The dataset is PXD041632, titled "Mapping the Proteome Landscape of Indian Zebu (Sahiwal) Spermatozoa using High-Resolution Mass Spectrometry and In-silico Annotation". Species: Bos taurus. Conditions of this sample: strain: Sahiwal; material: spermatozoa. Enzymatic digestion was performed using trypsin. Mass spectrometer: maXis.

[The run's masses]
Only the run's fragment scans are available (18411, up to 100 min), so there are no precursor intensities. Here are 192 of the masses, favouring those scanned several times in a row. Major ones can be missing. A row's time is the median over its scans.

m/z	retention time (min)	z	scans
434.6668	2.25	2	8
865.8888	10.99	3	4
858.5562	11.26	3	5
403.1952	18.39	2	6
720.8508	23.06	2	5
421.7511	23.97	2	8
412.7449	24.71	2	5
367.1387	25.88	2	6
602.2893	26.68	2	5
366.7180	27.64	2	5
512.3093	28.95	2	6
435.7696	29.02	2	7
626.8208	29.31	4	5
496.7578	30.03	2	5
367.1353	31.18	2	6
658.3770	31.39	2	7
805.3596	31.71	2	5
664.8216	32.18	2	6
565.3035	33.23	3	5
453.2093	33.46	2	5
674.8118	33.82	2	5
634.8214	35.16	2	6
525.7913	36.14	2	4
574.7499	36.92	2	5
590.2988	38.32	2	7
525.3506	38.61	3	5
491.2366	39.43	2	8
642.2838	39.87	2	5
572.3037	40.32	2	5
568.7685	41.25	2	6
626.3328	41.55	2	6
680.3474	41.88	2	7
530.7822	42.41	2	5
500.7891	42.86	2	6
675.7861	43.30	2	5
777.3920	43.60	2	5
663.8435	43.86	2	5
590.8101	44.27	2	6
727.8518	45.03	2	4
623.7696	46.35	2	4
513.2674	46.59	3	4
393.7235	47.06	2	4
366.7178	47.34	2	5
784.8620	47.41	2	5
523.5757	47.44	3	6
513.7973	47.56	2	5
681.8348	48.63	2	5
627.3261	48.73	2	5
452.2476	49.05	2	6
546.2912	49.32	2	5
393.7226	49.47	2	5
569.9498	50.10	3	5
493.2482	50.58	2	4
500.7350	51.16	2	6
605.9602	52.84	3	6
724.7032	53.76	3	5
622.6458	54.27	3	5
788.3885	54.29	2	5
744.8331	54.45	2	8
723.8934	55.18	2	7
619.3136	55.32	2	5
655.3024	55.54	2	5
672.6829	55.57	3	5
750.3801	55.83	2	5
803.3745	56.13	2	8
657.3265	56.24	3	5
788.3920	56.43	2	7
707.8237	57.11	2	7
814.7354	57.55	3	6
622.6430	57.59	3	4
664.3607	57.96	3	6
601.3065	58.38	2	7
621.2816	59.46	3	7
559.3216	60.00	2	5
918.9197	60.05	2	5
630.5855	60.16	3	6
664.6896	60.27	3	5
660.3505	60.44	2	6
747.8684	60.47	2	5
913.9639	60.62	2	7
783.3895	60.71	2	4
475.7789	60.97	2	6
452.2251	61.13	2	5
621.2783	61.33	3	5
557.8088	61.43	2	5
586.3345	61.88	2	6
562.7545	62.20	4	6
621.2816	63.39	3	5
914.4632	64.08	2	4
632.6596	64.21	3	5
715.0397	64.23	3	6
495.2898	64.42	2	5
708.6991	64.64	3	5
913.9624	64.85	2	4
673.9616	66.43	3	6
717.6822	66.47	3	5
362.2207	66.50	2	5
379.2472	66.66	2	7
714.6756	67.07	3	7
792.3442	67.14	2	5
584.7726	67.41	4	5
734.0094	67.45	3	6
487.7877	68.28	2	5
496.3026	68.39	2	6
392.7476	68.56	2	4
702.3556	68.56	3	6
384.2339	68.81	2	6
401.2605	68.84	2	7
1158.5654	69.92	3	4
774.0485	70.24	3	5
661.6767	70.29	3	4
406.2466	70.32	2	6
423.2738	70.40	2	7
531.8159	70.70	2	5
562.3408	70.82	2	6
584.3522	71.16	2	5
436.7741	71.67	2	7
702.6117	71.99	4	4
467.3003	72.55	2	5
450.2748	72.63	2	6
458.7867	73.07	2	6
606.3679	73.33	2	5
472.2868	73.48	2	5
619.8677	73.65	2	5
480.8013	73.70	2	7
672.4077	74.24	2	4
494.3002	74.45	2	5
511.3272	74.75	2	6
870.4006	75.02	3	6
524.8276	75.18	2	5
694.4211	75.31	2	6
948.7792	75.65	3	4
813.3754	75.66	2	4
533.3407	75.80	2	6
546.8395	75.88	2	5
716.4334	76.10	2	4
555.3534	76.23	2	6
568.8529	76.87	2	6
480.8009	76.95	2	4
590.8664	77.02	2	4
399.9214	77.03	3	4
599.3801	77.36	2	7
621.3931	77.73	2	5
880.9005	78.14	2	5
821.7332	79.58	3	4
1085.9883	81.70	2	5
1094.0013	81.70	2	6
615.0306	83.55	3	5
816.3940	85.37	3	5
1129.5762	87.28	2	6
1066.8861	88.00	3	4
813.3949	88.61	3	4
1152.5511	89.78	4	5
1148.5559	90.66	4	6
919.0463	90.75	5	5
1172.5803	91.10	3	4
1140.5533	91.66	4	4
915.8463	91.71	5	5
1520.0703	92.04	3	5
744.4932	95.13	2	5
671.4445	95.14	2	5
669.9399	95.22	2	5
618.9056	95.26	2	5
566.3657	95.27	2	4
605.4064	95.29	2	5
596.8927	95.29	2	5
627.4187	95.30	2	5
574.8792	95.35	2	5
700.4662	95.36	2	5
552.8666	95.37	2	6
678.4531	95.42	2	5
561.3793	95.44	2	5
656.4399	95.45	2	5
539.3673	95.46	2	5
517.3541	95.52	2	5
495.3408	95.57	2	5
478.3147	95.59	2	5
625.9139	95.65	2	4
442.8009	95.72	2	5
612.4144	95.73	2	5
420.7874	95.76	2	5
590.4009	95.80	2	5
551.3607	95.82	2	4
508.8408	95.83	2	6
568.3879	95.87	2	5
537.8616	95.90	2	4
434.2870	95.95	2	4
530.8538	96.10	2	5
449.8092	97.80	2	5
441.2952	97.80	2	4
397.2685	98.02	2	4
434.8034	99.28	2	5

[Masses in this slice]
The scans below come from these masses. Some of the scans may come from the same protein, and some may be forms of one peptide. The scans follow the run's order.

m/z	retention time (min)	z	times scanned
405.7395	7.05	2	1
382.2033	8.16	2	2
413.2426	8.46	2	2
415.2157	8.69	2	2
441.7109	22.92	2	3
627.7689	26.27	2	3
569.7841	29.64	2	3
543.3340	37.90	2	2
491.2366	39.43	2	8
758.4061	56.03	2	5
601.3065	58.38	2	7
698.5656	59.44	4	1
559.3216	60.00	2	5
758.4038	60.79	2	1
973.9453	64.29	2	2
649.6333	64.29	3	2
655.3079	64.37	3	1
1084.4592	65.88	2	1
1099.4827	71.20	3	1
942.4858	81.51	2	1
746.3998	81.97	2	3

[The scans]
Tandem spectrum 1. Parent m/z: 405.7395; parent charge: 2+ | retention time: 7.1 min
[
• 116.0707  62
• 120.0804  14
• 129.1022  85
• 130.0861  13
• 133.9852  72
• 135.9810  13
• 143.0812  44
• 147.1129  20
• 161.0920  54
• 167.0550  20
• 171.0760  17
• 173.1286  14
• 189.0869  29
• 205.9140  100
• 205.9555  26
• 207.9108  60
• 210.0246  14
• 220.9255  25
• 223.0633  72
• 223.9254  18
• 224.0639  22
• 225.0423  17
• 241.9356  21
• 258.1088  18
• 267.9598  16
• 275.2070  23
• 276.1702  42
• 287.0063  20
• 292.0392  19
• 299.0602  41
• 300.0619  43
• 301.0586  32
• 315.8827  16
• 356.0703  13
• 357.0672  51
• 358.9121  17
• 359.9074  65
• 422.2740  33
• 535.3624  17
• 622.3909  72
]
Peptide candidates:
- STSIFKK: confident, 99%
From: A-kinase anchoring protein 4 (AKAP4, A0AAA9TLT7)
Annotated peaks:
ion	m/z
y1	147.1129
y2	275.2070
y3	422.2740
y4	535.3624
y5	622.3909
b2	189.0869
y1-H2O	129.1022
y1-NH3	130.0861
b2-H2O	171.0760
b3-H2O	258.1088
a2	161.0920
immonium F	120.0804

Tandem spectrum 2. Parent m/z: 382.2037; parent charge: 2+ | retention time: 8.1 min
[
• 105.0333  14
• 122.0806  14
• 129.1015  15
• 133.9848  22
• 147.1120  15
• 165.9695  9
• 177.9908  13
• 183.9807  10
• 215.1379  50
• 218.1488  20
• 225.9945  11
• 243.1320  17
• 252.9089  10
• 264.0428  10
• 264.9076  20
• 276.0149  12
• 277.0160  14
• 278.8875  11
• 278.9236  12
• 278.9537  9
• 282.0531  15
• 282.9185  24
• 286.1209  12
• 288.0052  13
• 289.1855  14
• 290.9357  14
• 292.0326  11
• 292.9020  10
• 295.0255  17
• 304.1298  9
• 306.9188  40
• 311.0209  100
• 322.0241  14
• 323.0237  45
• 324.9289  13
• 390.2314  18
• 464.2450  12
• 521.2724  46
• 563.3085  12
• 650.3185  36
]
Peptide candidates:
- LEMTAAK: confident, 99%
From: A-kinase anchoring protein 4 (AKAP4, A0AAA9TLT7)
Annotated peaks:
ion	m/z
y1	147.1120
y2	218.1488
y3	289.1855
y4	390.2314
y5	521.2724
y6	650.3185
b2	243.1320
y1-H2O	129.1015
a2	215.1379
MTA-H2O internal	286.1209
MTA internal	304.1298

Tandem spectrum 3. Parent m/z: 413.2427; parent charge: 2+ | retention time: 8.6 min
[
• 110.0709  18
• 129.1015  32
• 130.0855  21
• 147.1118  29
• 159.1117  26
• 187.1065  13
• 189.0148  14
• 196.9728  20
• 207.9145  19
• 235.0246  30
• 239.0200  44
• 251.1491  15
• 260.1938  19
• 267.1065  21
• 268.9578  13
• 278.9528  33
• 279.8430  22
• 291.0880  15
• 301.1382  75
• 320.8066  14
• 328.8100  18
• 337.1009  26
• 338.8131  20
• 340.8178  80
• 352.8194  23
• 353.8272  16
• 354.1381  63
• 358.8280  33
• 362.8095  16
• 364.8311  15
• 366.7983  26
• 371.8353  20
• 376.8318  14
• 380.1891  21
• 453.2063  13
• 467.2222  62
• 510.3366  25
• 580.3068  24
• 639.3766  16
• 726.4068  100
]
Peptide candidates:
- VSEHILK: confident, 99%
From: A-kinase anchoring protein 4 (AKAP4, A0AAA9TLT7)
Annotated peaks:
ion	m/z
y1	147.1118
y2	260.1938
y4	510.3366
y5	639.3766
y6	726.4068
b2	187.1065
b4	453.2063
y1-H2O	129.1015
y1-NH3	130.0855
a2	159.1117
SEH internal	354.1381
EHI internal	380.1891
SEHI internal	467.2222
immonium H	110.0709

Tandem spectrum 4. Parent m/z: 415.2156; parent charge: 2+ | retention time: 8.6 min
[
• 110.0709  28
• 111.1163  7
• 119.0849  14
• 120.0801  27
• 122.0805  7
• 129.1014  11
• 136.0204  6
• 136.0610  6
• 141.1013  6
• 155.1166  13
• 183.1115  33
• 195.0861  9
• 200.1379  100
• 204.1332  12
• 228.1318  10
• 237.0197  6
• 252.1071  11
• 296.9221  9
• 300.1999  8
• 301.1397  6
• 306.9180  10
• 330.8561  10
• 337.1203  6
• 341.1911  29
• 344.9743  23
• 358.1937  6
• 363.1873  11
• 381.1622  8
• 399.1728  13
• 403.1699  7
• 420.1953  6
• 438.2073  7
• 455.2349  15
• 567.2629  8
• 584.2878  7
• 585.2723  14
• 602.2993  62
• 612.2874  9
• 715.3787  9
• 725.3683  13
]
Peptide candidates:
- NLFNHGK: confident, 99%
From: A-kinase anchoring protein 4 (AKAP4, A0AAA9TLT7)
Annotated peaks:
ion	m/z
y2	204.1332
y3	341.1911
y4	455.2349
y5	602.2993
y6	715.3787
y6++	358.1937
b2	228.1318
y1-H2O	129.1014
y4-NH3	438.2073
y5-NH3	585.2723
a2	200.1379
HG internal	195.0861
NH internal	252.1071
FNH internal	399.1728
immonium H	110.0709
immonium F	120.0801

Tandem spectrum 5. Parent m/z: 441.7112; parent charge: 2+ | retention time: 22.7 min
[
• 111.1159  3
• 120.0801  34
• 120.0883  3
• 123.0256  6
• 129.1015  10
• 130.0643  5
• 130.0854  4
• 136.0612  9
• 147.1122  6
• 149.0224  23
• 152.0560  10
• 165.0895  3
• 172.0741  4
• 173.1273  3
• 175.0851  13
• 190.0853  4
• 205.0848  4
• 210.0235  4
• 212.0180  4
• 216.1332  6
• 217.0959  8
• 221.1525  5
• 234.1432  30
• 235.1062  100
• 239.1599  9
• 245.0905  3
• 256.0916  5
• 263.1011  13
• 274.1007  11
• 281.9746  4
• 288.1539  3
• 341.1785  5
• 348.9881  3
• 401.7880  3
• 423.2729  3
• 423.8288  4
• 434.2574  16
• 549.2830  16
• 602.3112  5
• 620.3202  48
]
Peptide candidates:
- DFADSISK: confident, 99%
From: A-kinase anchoring protein 4 (AKAP4, A0AAA9TLT7)
Annotated peaks:
ion	m/z
y1	147.1122
y2	234.1432
y4	434.2574
y5	549.2830
y6	620.3202
b2	263.1011
y1-H2O	129.1015
y1-NH3	130.0854
y2-H2O	216.1332
y6-H2O	602.3112
b2-H2O	245.0905
a2	235.1062
ADS-H2O internal	256.0916
ADS internal	274.1007
SIS internal	288.1539
immonium F	120.0801

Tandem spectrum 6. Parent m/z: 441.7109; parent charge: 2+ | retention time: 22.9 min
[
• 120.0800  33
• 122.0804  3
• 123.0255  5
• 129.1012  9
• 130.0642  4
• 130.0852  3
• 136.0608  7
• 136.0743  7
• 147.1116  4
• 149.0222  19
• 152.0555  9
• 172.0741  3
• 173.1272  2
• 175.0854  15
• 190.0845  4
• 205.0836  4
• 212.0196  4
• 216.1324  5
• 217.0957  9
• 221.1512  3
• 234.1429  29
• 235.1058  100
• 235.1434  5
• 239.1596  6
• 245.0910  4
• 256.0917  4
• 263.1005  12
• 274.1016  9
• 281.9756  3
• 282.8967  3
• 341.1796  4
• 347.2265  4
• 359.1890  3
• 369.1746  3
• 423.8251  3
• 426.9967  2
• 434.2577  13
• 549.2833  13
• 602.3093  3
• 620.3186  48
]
Same precursor as scan 5 and at about the same time. Shared peaks include scan 5's b2, y1, y2, y4, y5 and y6.
Peptide candidates:
- DFADSISK: confident, 99%
From: A-kinase anchoring protein 4 (AKAP4, A0AAA9TLT7)
Annotated peaks:
ion	m/z
y1	147.1116
y2	234.1429
y3	347.2265
y4	434.2577
y5	549.2833
y6	620.3186
b2	263.1005
y1-H2O	129.1012
y1-NH3	130.0852
y2-H2O	216.1324
y6-H2O	602.3093
b2-H2O	245.0910
a2	235.1058
ADS-H2O internal	256.0917
ADS internal	274.1016
immonium F	120.0800

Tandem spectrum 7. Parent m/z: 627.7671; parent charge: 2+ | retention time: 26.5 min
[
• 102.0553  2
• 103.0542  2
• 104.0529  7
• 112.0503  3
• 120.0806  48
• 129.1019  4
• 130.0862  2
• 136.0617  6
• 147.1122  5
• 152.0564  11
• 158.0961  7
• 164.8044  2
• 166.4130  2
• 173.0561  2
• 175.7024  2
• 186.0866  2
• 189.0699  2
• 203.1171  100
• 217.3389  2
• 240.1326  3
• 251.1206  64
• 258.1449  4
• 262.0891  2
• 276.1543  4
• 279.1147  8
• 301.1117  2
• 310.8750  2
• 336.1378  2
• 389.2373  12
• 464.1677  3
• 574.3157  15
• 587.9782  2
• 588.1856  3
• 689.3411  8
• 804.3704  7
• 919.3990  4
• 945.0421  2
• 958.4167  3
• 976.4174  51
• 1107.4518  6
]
Peptide candidates:
- FMGDDDGQLEK: confident, 99%
From: A-kinase anchoring protein 4 (AKAP4, A0AAA9TLT7)
Annotated peaks:
ion	m/z
y1	147.1122
y2	276.1543
y3	389.2373
y5	574.3157
y6	689.3411
y7	804.3704
y8	919.3990
y9	976.4174
y10	1107.4518
b2	279.1147
b3	336.1378
y1-H2O	129.1019
y1-NH3	130.0862
y2-H2O	258.1449
a2	251.1206
GD internal	173.0561
GQ internal	186.0866
MG internal	189.0699
DGQ internal	301.1117
immonium E	102.0553
immonium M	104.0529
immonium F	120.0806

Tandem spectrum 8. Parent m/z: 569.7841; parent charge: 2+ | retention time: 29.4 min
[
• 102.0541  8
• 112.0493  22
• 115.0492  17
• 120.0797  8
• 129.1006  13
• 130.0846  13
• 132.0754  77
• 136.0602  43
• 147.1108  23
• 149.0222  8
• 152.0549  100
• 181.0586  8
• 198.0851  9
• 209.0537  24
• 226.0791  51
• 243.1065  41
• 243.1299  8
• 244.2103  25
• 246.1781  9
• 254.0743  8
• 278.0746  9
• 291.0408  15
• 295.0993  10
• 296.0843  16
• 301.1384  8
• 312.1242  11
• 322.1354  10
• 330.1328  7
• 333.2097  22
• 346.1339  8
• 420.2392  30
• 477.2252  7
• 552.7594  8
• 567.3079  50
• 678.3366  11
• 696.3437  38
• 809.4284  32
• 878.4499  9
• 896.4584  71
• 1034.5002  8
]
Peptide candidates:
- NQSLEFSSVK: confident, 99%
From: A-kinase anchoring protein 4 (AKAP4, A0AAA9TLT7)
Annotated peaks:
ion	m/z
y1	147.1108
y2	246.1781
y3	333.2097
y4	420.2392
y5	567.3079
y6	696.3437
y7	809.4284
y8	896.4584
b2	243.1065
b3	330.1328
y1-H2O	129.1006
y1-NH3	130.0846
y6-H2O	678.3366
y8-H2O	878.4499
b2-NH3	226.0791
b3-H2O	312.1242
LE internal	243.1299
FSS internal	322.1354
SLEF internal	477.2252
immonium E	102.0541
immonium F	120.0797

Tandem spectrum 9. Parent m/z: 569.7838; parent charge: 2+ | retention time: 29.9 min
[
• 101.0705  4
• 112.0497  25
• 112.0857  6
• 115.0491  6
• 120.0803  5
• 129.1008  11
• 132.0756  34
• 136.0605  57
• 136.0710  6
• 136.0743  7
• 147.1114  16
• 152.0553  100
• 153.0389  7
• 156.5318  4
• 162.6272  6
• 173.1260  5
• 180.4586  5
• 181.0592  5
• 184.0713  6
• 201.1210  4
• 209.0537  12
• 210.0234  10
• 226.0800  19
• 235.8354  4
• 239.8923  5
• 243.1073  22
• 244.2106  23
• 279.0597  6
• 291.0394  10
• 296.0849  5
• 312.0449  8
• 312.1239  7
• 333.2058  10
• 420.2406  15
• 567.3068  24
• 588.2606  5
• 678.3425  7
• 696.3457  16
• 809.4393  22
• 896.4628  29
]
The same precursor as scan 8 and at about the same time. Shared peaks include scan 8's b2, y1, y3, y4, y5, y6, y7 and y8.
Peptide candidates:
- NQSLEFSSVK: confident, 99%
From: A-kinase anchoring protein 4 (AKAP4, A0AAA9TLT7)
Annotated peaks:
ion	m/z
y1	147.1114
y3	333.2058
y4	420.2406
y5	567.3068
y6	696.3457
y7	809.4393
y8	896.4628
b2	243.1073
y1-H2O	129.1008
y6-H2O	678.3425
b2-NH3	226.0800
b3-H2O	312.1239
immonium Q	101.0705
immonium F	120.0803

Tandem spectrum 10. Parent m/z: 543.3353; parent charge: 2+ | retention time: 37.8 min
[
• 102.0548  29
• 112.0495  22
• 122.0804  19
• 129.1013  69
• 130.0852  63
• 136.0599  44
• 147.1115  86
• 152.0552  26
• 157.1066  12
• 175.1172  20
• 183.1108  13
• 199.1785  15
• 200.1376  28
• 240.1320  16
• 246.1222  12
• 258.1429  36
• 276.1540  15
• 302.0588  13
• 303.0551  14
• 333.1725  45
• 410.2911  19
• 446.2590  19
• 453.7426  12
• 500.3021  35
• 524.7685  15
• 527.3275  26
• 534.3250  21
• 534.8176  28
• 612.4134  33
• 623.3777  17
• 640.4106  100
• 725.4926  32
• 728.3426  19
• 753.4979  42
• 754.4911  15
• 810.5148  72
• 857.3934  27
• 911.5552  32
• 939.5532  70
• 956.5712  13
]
Peptide candidates:
- RLVSALLGEK: confident, 99%
From: A-kinase anchoring protein 4 (AKAP4, A0AAA9TLT7)
Annotated peaks:
ion	m/z
y1	147.1115
y2	276.1540
y3	333.1725
y4	446.2590
b5	527.3275
b6	640.4106
b7	753.4979
b8	810.5148
b9	939.5532
y1-H2O	129.1013
y1-NH3	130.0852
y2-H2O	258.1429
y9-H2O	911.5552
b6-NH3	623.3777
a6	612.4134
prec-H2O++	534.3250
prec-NH3++	534.8176
immonium E	102.0548

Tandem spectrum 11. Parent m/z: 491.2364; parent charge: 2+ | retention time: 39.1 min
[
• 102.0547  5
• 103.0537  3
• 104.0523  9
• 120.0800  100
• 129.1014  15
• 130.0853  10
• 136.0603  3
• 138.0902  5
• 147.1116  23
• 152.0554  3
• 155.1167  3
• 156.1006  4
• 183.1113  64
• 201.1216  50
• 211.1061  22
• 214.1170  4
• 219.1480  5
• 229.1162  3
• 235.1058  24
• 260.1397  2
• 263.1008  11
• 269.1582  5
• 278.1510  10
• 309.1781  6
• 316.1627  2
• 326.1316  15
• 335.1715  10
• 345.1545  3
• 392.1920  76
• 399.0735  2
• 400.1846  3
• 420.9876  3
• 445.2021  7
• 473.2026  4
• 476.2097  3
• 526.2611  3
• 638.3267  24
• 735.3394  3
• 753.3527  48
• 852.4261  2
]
Peptide candidates:
- EVDFVGGMK: confident, 99%
From: A-kinase anchoring protein 4 (AKAP4, A0AAA9TLT7)
Annotated peaks:
ion	m/z
y1	147.1116
y2	278.1510
y3	335.1715
y4	392.1920
y6	638.3267
y7	753.3527
y8	852.4261
b2	229.1162
y1-H2O	129.1014
y1-NH3	130.0853
y2-H2O	260.1397
y7-H2O	735.3394
b2-H2O	211.1061
b3-H2O	326.1316
b4-H2O	473.2026
a1	102.0547
a2	201.1216
VGG internal	214.1170
DF-CO internal	235.1058
DF internal	263.1008
VGGM internal	345.1545
immonium M	104.0523
immonium F	120.0800

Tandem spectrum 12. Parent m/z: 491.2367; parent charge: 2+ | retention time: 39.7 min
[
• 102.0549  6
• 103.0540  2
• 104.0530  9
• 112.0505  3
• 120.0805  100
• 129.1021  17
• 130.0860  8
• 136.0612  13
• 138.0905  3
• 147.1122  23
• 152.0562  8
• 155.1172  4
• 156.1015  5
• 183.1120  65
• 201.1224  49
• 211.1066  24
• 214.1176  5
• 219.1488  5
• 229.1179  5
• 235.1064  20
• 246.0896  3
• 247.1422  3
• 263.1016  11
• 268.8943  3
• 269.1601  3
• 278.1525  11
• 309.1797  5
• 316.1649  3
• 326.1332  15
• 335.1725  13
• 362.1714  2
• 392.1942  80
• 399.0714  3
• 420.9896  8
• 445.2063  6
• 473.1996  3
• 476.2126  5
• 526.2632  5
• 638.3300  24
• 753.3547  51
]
The same precursor as scan 11. Recurring here: that scan's b2, y1, y2, y3, y4, y6 and y7.
Peptide candidates:
- EVDFVGGMK: confident, 99%
From: A-kinase anchoring protein 4 (AKAP4, A0AAA9TLT7)
Annotated peaks:
ion	m/z
y1	147.1122
y2	278.1525
y3	335.1725
y4	392.1942
y6	638.3300
y7	753.3547
b2	229.1179
y1-H2O	129.1021
y1-NH3	130.0860
b2-H2O	211.1066
b3-H2O	326.1332
b4-H2O	473.1996
a1	102.0549
a2	201.1224
VGG internal	214.1176
FV-CO internal	219.1488
DF-CO internal	235.1064
GGM internal	246.0896
FV internal	247.1422
DF internal	263.1016
VDF internal	362.1714
immonium M	104.0530
immonium F	120.0805

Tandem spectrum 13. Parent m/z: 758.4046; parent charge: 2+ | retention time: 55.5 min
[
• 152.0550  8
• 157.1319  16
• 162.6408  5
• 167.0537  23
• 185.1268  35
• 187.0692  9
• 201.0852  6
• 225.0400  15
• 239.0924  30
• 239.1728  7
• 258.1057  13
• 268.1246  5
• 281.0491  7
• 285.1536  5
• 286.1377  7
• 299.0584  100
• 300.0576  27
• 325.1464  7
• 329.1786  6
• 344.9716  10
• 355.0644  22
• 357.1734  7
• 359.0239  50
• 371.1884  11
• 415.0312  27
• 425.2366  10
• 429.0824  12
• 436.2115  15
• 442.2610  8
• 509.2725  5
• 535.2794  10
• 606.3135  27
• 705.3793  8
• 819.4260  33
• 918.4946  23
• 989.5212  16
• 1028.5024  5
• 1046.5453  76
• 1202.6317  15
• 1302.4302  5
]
Peptide candidates:
- EGALRATLQGC(+57.02)LAR: fairly confident, 90%
From: Tumor necrosis factor receptor type 1-associated DEATH domain protein (TRADD, Q2KI74)
Annotated peaks:
ion	m/z
b2	187.0692
b3	258.1057
b4	371.1884
b5-H2O	509.2725

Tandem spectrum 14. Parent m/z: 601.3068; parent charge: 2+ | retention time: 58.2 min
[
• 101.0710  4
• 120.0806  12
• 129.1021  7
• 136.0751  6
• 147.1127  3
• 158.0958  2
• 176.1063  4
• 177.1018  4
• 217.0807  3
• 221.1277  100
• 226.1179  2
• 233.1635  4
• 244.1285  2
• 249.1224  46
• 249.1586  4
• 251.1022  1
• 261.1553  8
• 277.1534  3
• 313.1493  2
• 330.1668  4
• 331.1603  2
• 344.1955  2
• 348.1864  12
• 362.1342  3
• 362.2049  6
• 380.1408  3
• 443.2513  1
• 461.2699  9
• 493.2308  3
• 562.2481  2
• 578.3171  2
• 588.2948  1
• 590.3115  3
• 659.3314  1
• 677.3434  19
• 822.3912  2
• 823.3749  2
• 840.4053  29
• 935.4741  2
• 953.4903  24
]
Peptide candidates:
- TFLYSELSNK: confident, 99%
From: A-kinase anchoring protein 4 (AKAP4, A0AAA9TLT7)
Annotated peaks:
ion	m/z
y1	147.1127
y2	261.1553
y3	348.1864
y4	461.2699
y5	590.3115
y6	677.3434
y7	840.4053
y8	953.4903
b2	249.1224
b3	362.2049
y1-H2O	129.1021
y2-NH3	244.1285
y3-NH3	331.1603
y6-H2O	659.3314
y6-H2O++	330.1668
y7-H2O	822.3912
y7-NH3	823.3749
y8-H2O	935.4741
b3-H2O	344.1955
a2	221.1277
SE internal	217.0807
LY-CO internal	249.1586
YS internal	251.1022
LY internal	277.1534
YSE-H2O internal	362.1342
YSE internal	380.1408
LYSE internal	493.2308
immonium F	120.0806
immonium Y	136.0751

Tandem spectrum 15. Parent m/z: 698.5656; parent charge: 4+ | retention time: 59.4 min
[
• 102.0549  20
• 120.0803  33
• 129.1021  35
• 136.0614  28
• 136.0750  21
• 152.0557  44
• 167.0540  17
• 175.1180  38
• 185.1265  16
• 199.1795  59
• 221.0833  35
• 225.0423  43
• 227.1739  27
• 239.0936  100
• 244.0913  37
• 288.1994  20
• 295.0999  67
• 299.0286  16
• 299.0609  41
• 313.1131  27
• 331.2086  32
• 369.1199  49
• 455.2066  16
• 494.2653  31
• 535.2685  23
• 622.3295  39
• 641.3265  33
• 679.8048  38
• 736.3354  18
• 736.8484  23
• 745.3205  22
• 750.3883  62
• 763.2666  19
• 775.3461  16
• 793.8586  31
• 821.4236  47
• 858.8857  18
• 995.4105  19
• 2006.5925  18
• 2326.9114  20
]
Peptide candidates:
- LLNESPFNC(+57.02)EDLC(+57.02)EGENKHSEIR at M+1: leaning, 80%
- LLN(+0.98)ESPFNC(+57.02)EDLC(+57.02)EGENKHSEIR: doubtful, 10%
Either deamidation, or the instrument picked a heavier isotope.
From: A-kinase anchoring protein 4 (AKAP4, A0AAA9TLT7)
Annotated peaks (top candidate):
ion	m/z
y1	175.1180
y2	288.1994
y5	641.3265
y9++	535.2685
y11++	679.8048
y12++	736.3354
y13++	793.8586
y16++	995.4105
y18+++	745.3205
b2	227.1739
a2	199.1795
PFNC(+57.02)ED internal	763.2666
immonium E	102.0549
immonium F	120.0803

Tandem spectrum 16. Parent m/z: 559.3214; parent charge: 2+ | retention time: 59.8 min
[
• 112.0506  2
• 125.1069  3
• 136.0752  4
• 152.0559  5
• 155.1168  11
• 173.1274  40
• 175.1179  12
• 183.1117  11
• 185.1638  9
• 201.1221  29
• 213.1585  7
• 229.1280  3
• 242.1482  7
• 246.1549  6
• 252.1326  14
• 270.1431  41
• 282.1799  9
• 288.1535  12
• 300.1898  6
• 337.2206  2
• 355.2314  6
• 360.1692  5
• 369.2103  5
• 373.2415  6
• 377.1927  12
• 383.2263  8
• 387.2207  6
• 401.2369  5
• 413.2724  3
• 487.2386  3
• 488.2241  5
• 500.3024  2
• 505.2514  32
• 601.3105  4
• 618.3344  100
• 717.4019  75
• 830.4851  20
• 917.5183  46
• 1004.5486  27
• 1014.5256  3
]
Peptide candidates:
- LSSLVIQMAR: confident, 99%
From: A-kinase anchoring protein 4 (AKAP4, A0AAA9TLT7)
Annotated peaks:
ion	m/z
y1	175.1179
y2	246.1549
y3	377.1927
y4	505.2514
y5	618.3344
y6	717.4019
y7	830.4851
y8	917.5183
y9	1004.5486
b2	201.1221
b3	288.1535
b4	401.2369
b5	500.3024
y2-NH3	229.1280
y3-NH3	360.1692
y4-H2O	487.2386
y4-NH3	488.2241
y5-NH3	601.3105
b2-H2O	183.1117
b3-H2O	270.1431
b4-H2O	383.2263
a2	173.1274
a4	373.2415
LV-CO internal	185.1638
LV internal	213.1585
IQ internal	242.1482
SLV-H2O internal	282.1799
SLV internal	300.1898
SSLV internal	387.2207
SLVI internal	413.2724

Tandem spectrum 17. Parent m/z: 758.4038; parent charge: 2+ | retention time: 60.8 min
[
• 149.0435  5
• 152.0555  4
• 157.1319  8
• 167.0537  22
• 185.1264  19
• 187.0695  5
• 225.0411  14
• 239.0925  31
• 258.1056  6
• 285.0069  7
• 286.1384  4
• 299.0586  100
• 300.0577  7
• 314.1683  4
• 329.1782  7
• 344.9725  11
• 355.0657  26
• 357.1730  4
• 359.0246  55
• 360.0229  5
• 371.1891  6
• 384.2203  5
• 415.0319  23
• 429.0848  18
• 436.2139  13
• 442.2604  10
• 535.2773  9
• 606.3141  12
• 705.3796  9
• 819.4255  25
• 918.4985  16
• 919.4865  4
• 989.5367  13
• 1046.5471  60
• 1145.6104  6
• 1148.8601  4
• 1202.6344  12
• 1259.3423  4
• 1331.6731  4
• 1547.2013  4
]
The same precursor as scan 13, but 5 min later. Shared peaks include that scan's b2, b3 and b4.
Peptide candidates:
- EGALRATLQGC(+57.02)LAR: fairly confident, 90%
From: Tumor necrosis factor receptor type 1-associated DEATH domain protein (TRADD, Q2KI74)
Annotated peaks:
ion	m/z
y10	1145.6104
b2	187.0695
b3	258.1056
b4	371.1891

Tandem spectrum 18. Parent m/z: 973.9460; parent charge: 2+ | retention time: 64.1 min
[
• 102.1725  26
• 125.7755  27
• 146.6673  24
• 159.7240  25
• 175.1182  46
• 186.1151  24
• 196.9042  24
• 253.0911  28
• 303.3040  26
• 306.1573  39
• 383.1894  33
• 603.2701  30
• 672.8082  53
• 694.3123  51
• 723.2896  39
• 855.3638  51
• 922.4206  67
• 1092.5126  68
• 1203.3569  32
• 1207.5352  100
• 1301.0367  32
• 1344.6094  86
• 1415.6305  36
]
Peptide candidates:
- IASEMAHDAVEVTSAEMR: fairly confident, 90%
From: A-kinase anchoring protein 4 (AKAP4, A0AAA9TLT7)
Annotated peaks:
ion	m/z
y1	175.1182
y2	306.1573
y6	694.3123
y8	922.4206
y10	1092.5126
y12	1344.6094
y12++	672.8082
y13	1415.6305
b6	603.2701
b8	855.3638
b4-H2O	383.1894
HD internal	253.0911

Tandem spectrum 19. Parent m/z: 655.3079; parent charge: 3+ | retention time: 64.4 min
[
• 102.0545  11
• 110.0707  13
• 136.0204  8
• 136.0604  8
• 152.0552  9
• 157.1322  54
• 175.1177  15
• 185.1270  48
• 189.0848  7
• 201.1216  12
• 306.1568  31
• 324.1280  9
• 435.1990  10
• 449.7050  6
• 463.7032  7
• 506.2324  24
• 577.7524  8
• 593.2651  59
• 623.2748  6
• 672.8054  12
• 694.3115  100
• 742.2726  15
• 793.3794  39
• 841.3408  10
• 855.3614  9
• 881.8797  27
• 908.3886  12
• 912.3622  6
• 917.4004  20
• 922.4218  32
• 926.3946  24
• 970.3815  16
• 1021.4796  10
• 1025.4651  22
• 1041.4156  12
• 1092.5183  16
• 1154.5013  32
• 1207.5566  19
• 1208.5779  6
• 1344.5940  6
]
Peptide candidates:
- IASEM(+15.99)AHDAVEVTSAEMR at M+1: confident, 99%
From: A-kinase anchoring protein 4 (AKAP4, A0AAA9TLT7)
Annotated peaks:
ion	m/z
y1	175.1177
y2	306.1568
y3	435.1990
y4	506.2324
y5	593.2651
y6	694.3115
y7	793.3794
y8	922.4218
y9	1021.4796
y10	1092.5183
y11	1207.5566
y12	1344.5940
y12++	672.8054
b2	185.1270
a2	157.1322
TS internal	189.0848
VT internal	201.1216
AHD internal	324.1280
immonium E	102.0545
immonium H	110.0707

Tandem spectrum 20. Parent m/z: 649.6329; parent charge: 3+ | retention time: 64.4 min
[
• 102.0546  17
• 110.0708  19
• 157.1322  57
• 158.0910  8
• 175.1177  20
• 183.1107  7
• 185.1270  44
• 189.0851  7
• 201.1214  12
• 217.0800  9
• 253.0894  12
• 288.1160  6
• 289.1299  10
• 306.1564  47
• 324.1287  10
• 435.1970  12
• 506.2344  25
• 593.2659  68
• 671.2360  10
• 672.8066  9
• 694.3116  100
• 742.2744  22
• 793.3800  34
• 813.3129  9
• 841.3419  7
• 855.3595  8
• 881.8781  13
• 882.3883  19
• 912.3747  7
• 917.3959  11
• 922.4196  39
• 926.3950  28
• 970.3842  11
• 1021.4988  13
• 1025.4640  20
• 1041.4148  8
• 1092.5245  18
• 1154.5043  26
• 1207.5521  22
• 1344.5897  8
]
Same neutral mass as scan 18, at another charge and at about the same time. Recurring here: scan 18's b8, y1, y2, y6, y8, y10 and y12++.
Peptide candidates:
- IASEMAHDAVEVTSAEMR: confident, 99%
From: A-kinase anchoring protein 4 (AKAP4, A0AAA9TLT7)
Annotated peaks:
ion	m/z
y1	175.1177
y2	306.1564
y3	435.1970
y4	506.2344
y5	593.2659
y6	694.3116
y7	793.3800
y8	922.4196
y10	1092.5245
y11	1207.5521
y12++	672.8066
y16++	881.8781
y17++	917.3959
b2	185.1270
b8	855.3595
b9	926.3950
b10	1025.4640
b11	1154.5043
y1-NH3	158.0910
y2-NH3	289.1299
a2	157.1322
VT-H2O internal	183.1107
TS internal	189.0851
VT internal	201.1214
SE internal	217.0800
HD internal	253.0894
ASE internal	288.1160
AHD internal	324.1287
immonium E	102.0546
immonium H	110.0708

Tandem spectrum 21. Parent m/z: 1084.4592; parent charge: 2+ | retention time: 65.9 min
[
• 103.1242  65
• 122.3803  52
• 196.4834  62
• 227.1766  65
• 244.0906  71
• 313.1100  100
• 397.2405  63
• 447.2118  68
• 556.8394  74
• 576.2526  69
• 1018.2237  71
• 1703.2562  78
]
Peptide candidates:
- LLNESPFNC(+57.02)EDLC(+57.02)EGENK: tentative, 60%
- other: tentative, 40%
From: A-kinase anchoring protein 4 (AKAP4, A0AAA9TLT7), if the peptide is right
Annotated peaks:
ion	m/z
y4	447.2118
y5	576.2526
b2	227.1766

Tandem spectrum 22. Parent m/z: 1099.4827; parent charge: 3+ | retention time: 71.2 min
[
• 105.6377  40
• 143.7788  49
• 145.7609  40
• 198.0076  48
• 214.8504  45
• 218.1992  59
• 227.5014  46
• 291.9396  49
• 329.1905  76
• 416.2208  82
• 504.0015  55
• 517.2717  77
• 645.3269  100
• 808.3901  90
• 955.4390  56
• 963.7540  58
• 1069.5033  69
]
Peptide candidates:
- YSNNEAALTDLEEQASSSNNSNFYQTSGPR at M+2: doubtful, 35%
- YSNNEAALTDLEEQASSSN(+0.98)NSNFYQTSGPR at M+1: doubtful, 5%
- YSN(+0.98)NEAALTDLEEQASSSNNSNFYQTSGPR at M+1: doubtful, 5%
- YSNN(+0.98)EAALTDLEEQASSSNNSNFYQTSGPR at M+1: doubtful, 5%
- other: tentative, 50%
Either deamidation, or the instrument picked a heavier isotope.
From: A-kinase anchoring protein 4 (AKAP4, A0AAA9TLT7), if the peptide is right
Annotated peaks (top candidate):
ion	m/z
y3	329.1905
y4	416.2208
y5	517.2717
y6	645.3269
y7	808.3901
y9	1069.5033

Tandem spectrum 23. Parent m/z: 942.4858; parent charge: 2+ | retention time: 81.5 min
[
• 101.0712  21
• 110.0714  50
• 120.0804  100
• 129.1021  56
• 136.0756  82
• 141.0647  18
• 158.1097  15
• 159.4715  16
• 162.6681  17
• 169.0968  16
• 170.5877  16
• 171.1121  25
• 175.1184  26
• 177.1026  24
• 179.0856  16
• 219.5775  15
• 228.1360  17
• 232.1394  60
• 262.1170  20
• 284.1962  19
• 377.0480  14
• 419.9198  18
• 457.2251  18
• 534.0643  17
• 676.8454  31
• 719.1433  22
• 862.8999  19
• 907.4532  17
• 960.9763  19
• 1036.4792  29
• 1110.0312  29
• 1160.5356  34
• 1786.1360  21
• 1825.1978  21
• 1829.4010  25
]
Peptide candidates: no confident match

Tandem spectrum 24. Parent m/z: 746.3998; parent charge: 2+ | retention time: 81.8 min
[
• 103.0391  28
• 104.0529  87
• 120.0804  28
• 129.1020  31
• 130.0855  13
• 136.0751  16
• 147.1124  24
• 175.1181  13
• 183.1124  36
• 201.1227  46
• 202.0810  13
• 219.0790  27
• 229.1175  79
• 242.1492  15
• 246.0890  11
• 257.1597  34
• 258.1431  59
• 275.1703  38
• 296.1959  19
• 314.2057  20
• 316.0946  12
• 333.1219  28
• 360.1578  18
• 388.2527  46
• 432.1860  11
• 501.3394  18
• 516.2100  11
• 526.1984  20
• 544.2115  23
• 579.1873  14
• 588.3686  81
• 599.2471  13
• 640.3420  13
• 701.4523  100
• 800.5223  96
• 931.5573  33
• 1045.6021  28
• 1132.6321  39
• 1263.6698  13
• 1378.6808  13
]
Peptide candidates:
- LDMSNMVLSLIQK: confident, 99%
From: A-kinase anchoring protein 4 (AKAP4, A0AAA9TLT7)
Annotated peaks:
ion	m/z
y1	147.1124
y2	275.1703
y3	388.2527
y4	501.3394
y5	588.3686
y6	701.4523
y7	800.5223
y8	931.5573
y9	1045.6021
y10	1132.6321
y11	1263.6698
y12	1378.6808
b2	229.1175
b3	360.1578
y1-H2O	129.1020
y1-NH3	130.0855
y2-H2O	257.1597
y2-NH3	258.1431
b5-NH3	544.2115
a2	201.1227
SN internal	202.0810
MS internal	219.0790
IQ internal	242.1492
NM internal	246.0890
LSL-H2O internal	296.1959
LSL internal	314.2057
MSN internal	333.1219
SNMV internal	432.1860
immonium M	104.0529

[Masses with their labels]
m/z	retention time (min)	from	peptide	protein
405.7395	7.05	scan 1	STSIFKK	AKAP4
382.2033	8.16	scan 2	LEMTAAK	AKAP4
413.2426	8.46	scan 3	VSEHILK	AKAP4
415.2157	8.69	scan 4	NLFNHGK	AKAP4
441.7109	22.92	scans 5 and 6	DFADSISK	AKAP4
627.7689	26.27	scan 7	FMGDDDGQLEK	AKAP4
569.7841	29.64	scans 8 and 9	NQSLEFSSVK	AKAP4
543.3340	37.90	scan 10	RLVSALLGEK	AKAP4
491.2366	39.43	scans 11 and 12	EVDFVGGMK	AKAP4
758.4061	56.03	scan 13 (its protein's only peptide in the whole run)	EGALRATLQGC(+57.02)LAR	TRADD (rests on one peptide)
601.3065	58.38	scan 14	TFLYSELSNK	AKAP4
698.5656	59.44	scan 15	LLNESPFNC(+57.02)EDLC(+57.02)EGENKHSEIR at M+1 (uncertain)	AKAP4
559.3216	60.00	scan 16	LSSLVIQMAR	AKAP4
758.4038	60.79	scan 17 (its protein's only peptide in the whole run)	EGALRATLQGC(+57.02)LAR	TRADD (rests on one peptide)
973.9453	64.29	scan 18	IASEMAHDAVEVTSAEMR	AKAP4
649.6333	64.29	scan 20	IASEMAHDAVEVTSAEMR	AKAP4
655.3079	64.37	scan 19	IASEM(+15.99)AHDAVEVTSAEMR at M+1	AKAP4
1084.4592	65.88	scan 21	LLNESPFNC(+57.02)EDLC(+57.02)EGENK (uncertain)	AKAP4, if the peptide is right
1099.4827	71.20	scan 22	YSNNEAALTDLEEQASSSNNSNFYQTSGPR at M+2 (only a guess)	AKAP4, if the peptide is right
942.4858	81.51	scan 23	unknown	-
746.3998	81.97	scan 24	LDMSNMVLSLIQK	AKAP4

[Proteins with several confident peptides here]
- Scans 1, 2, 3, 4, 5, 6, 7, 8, 9, 10, 11, 12, 14, 15, 16, 18, 19, 20 and 24: 14 peptides of A-kinase anchoring protein 4 (AKAP4, A0AAA9TLT7). These scans cover residues 219-225, 266-275, 312-329, 342-351, 366-373, 452-458, 471-480, 504-513, 538-544, 666-701, 705-711, 724-732 and 838-848 of its 899 residues. Scans 21 and 22 may belong here too.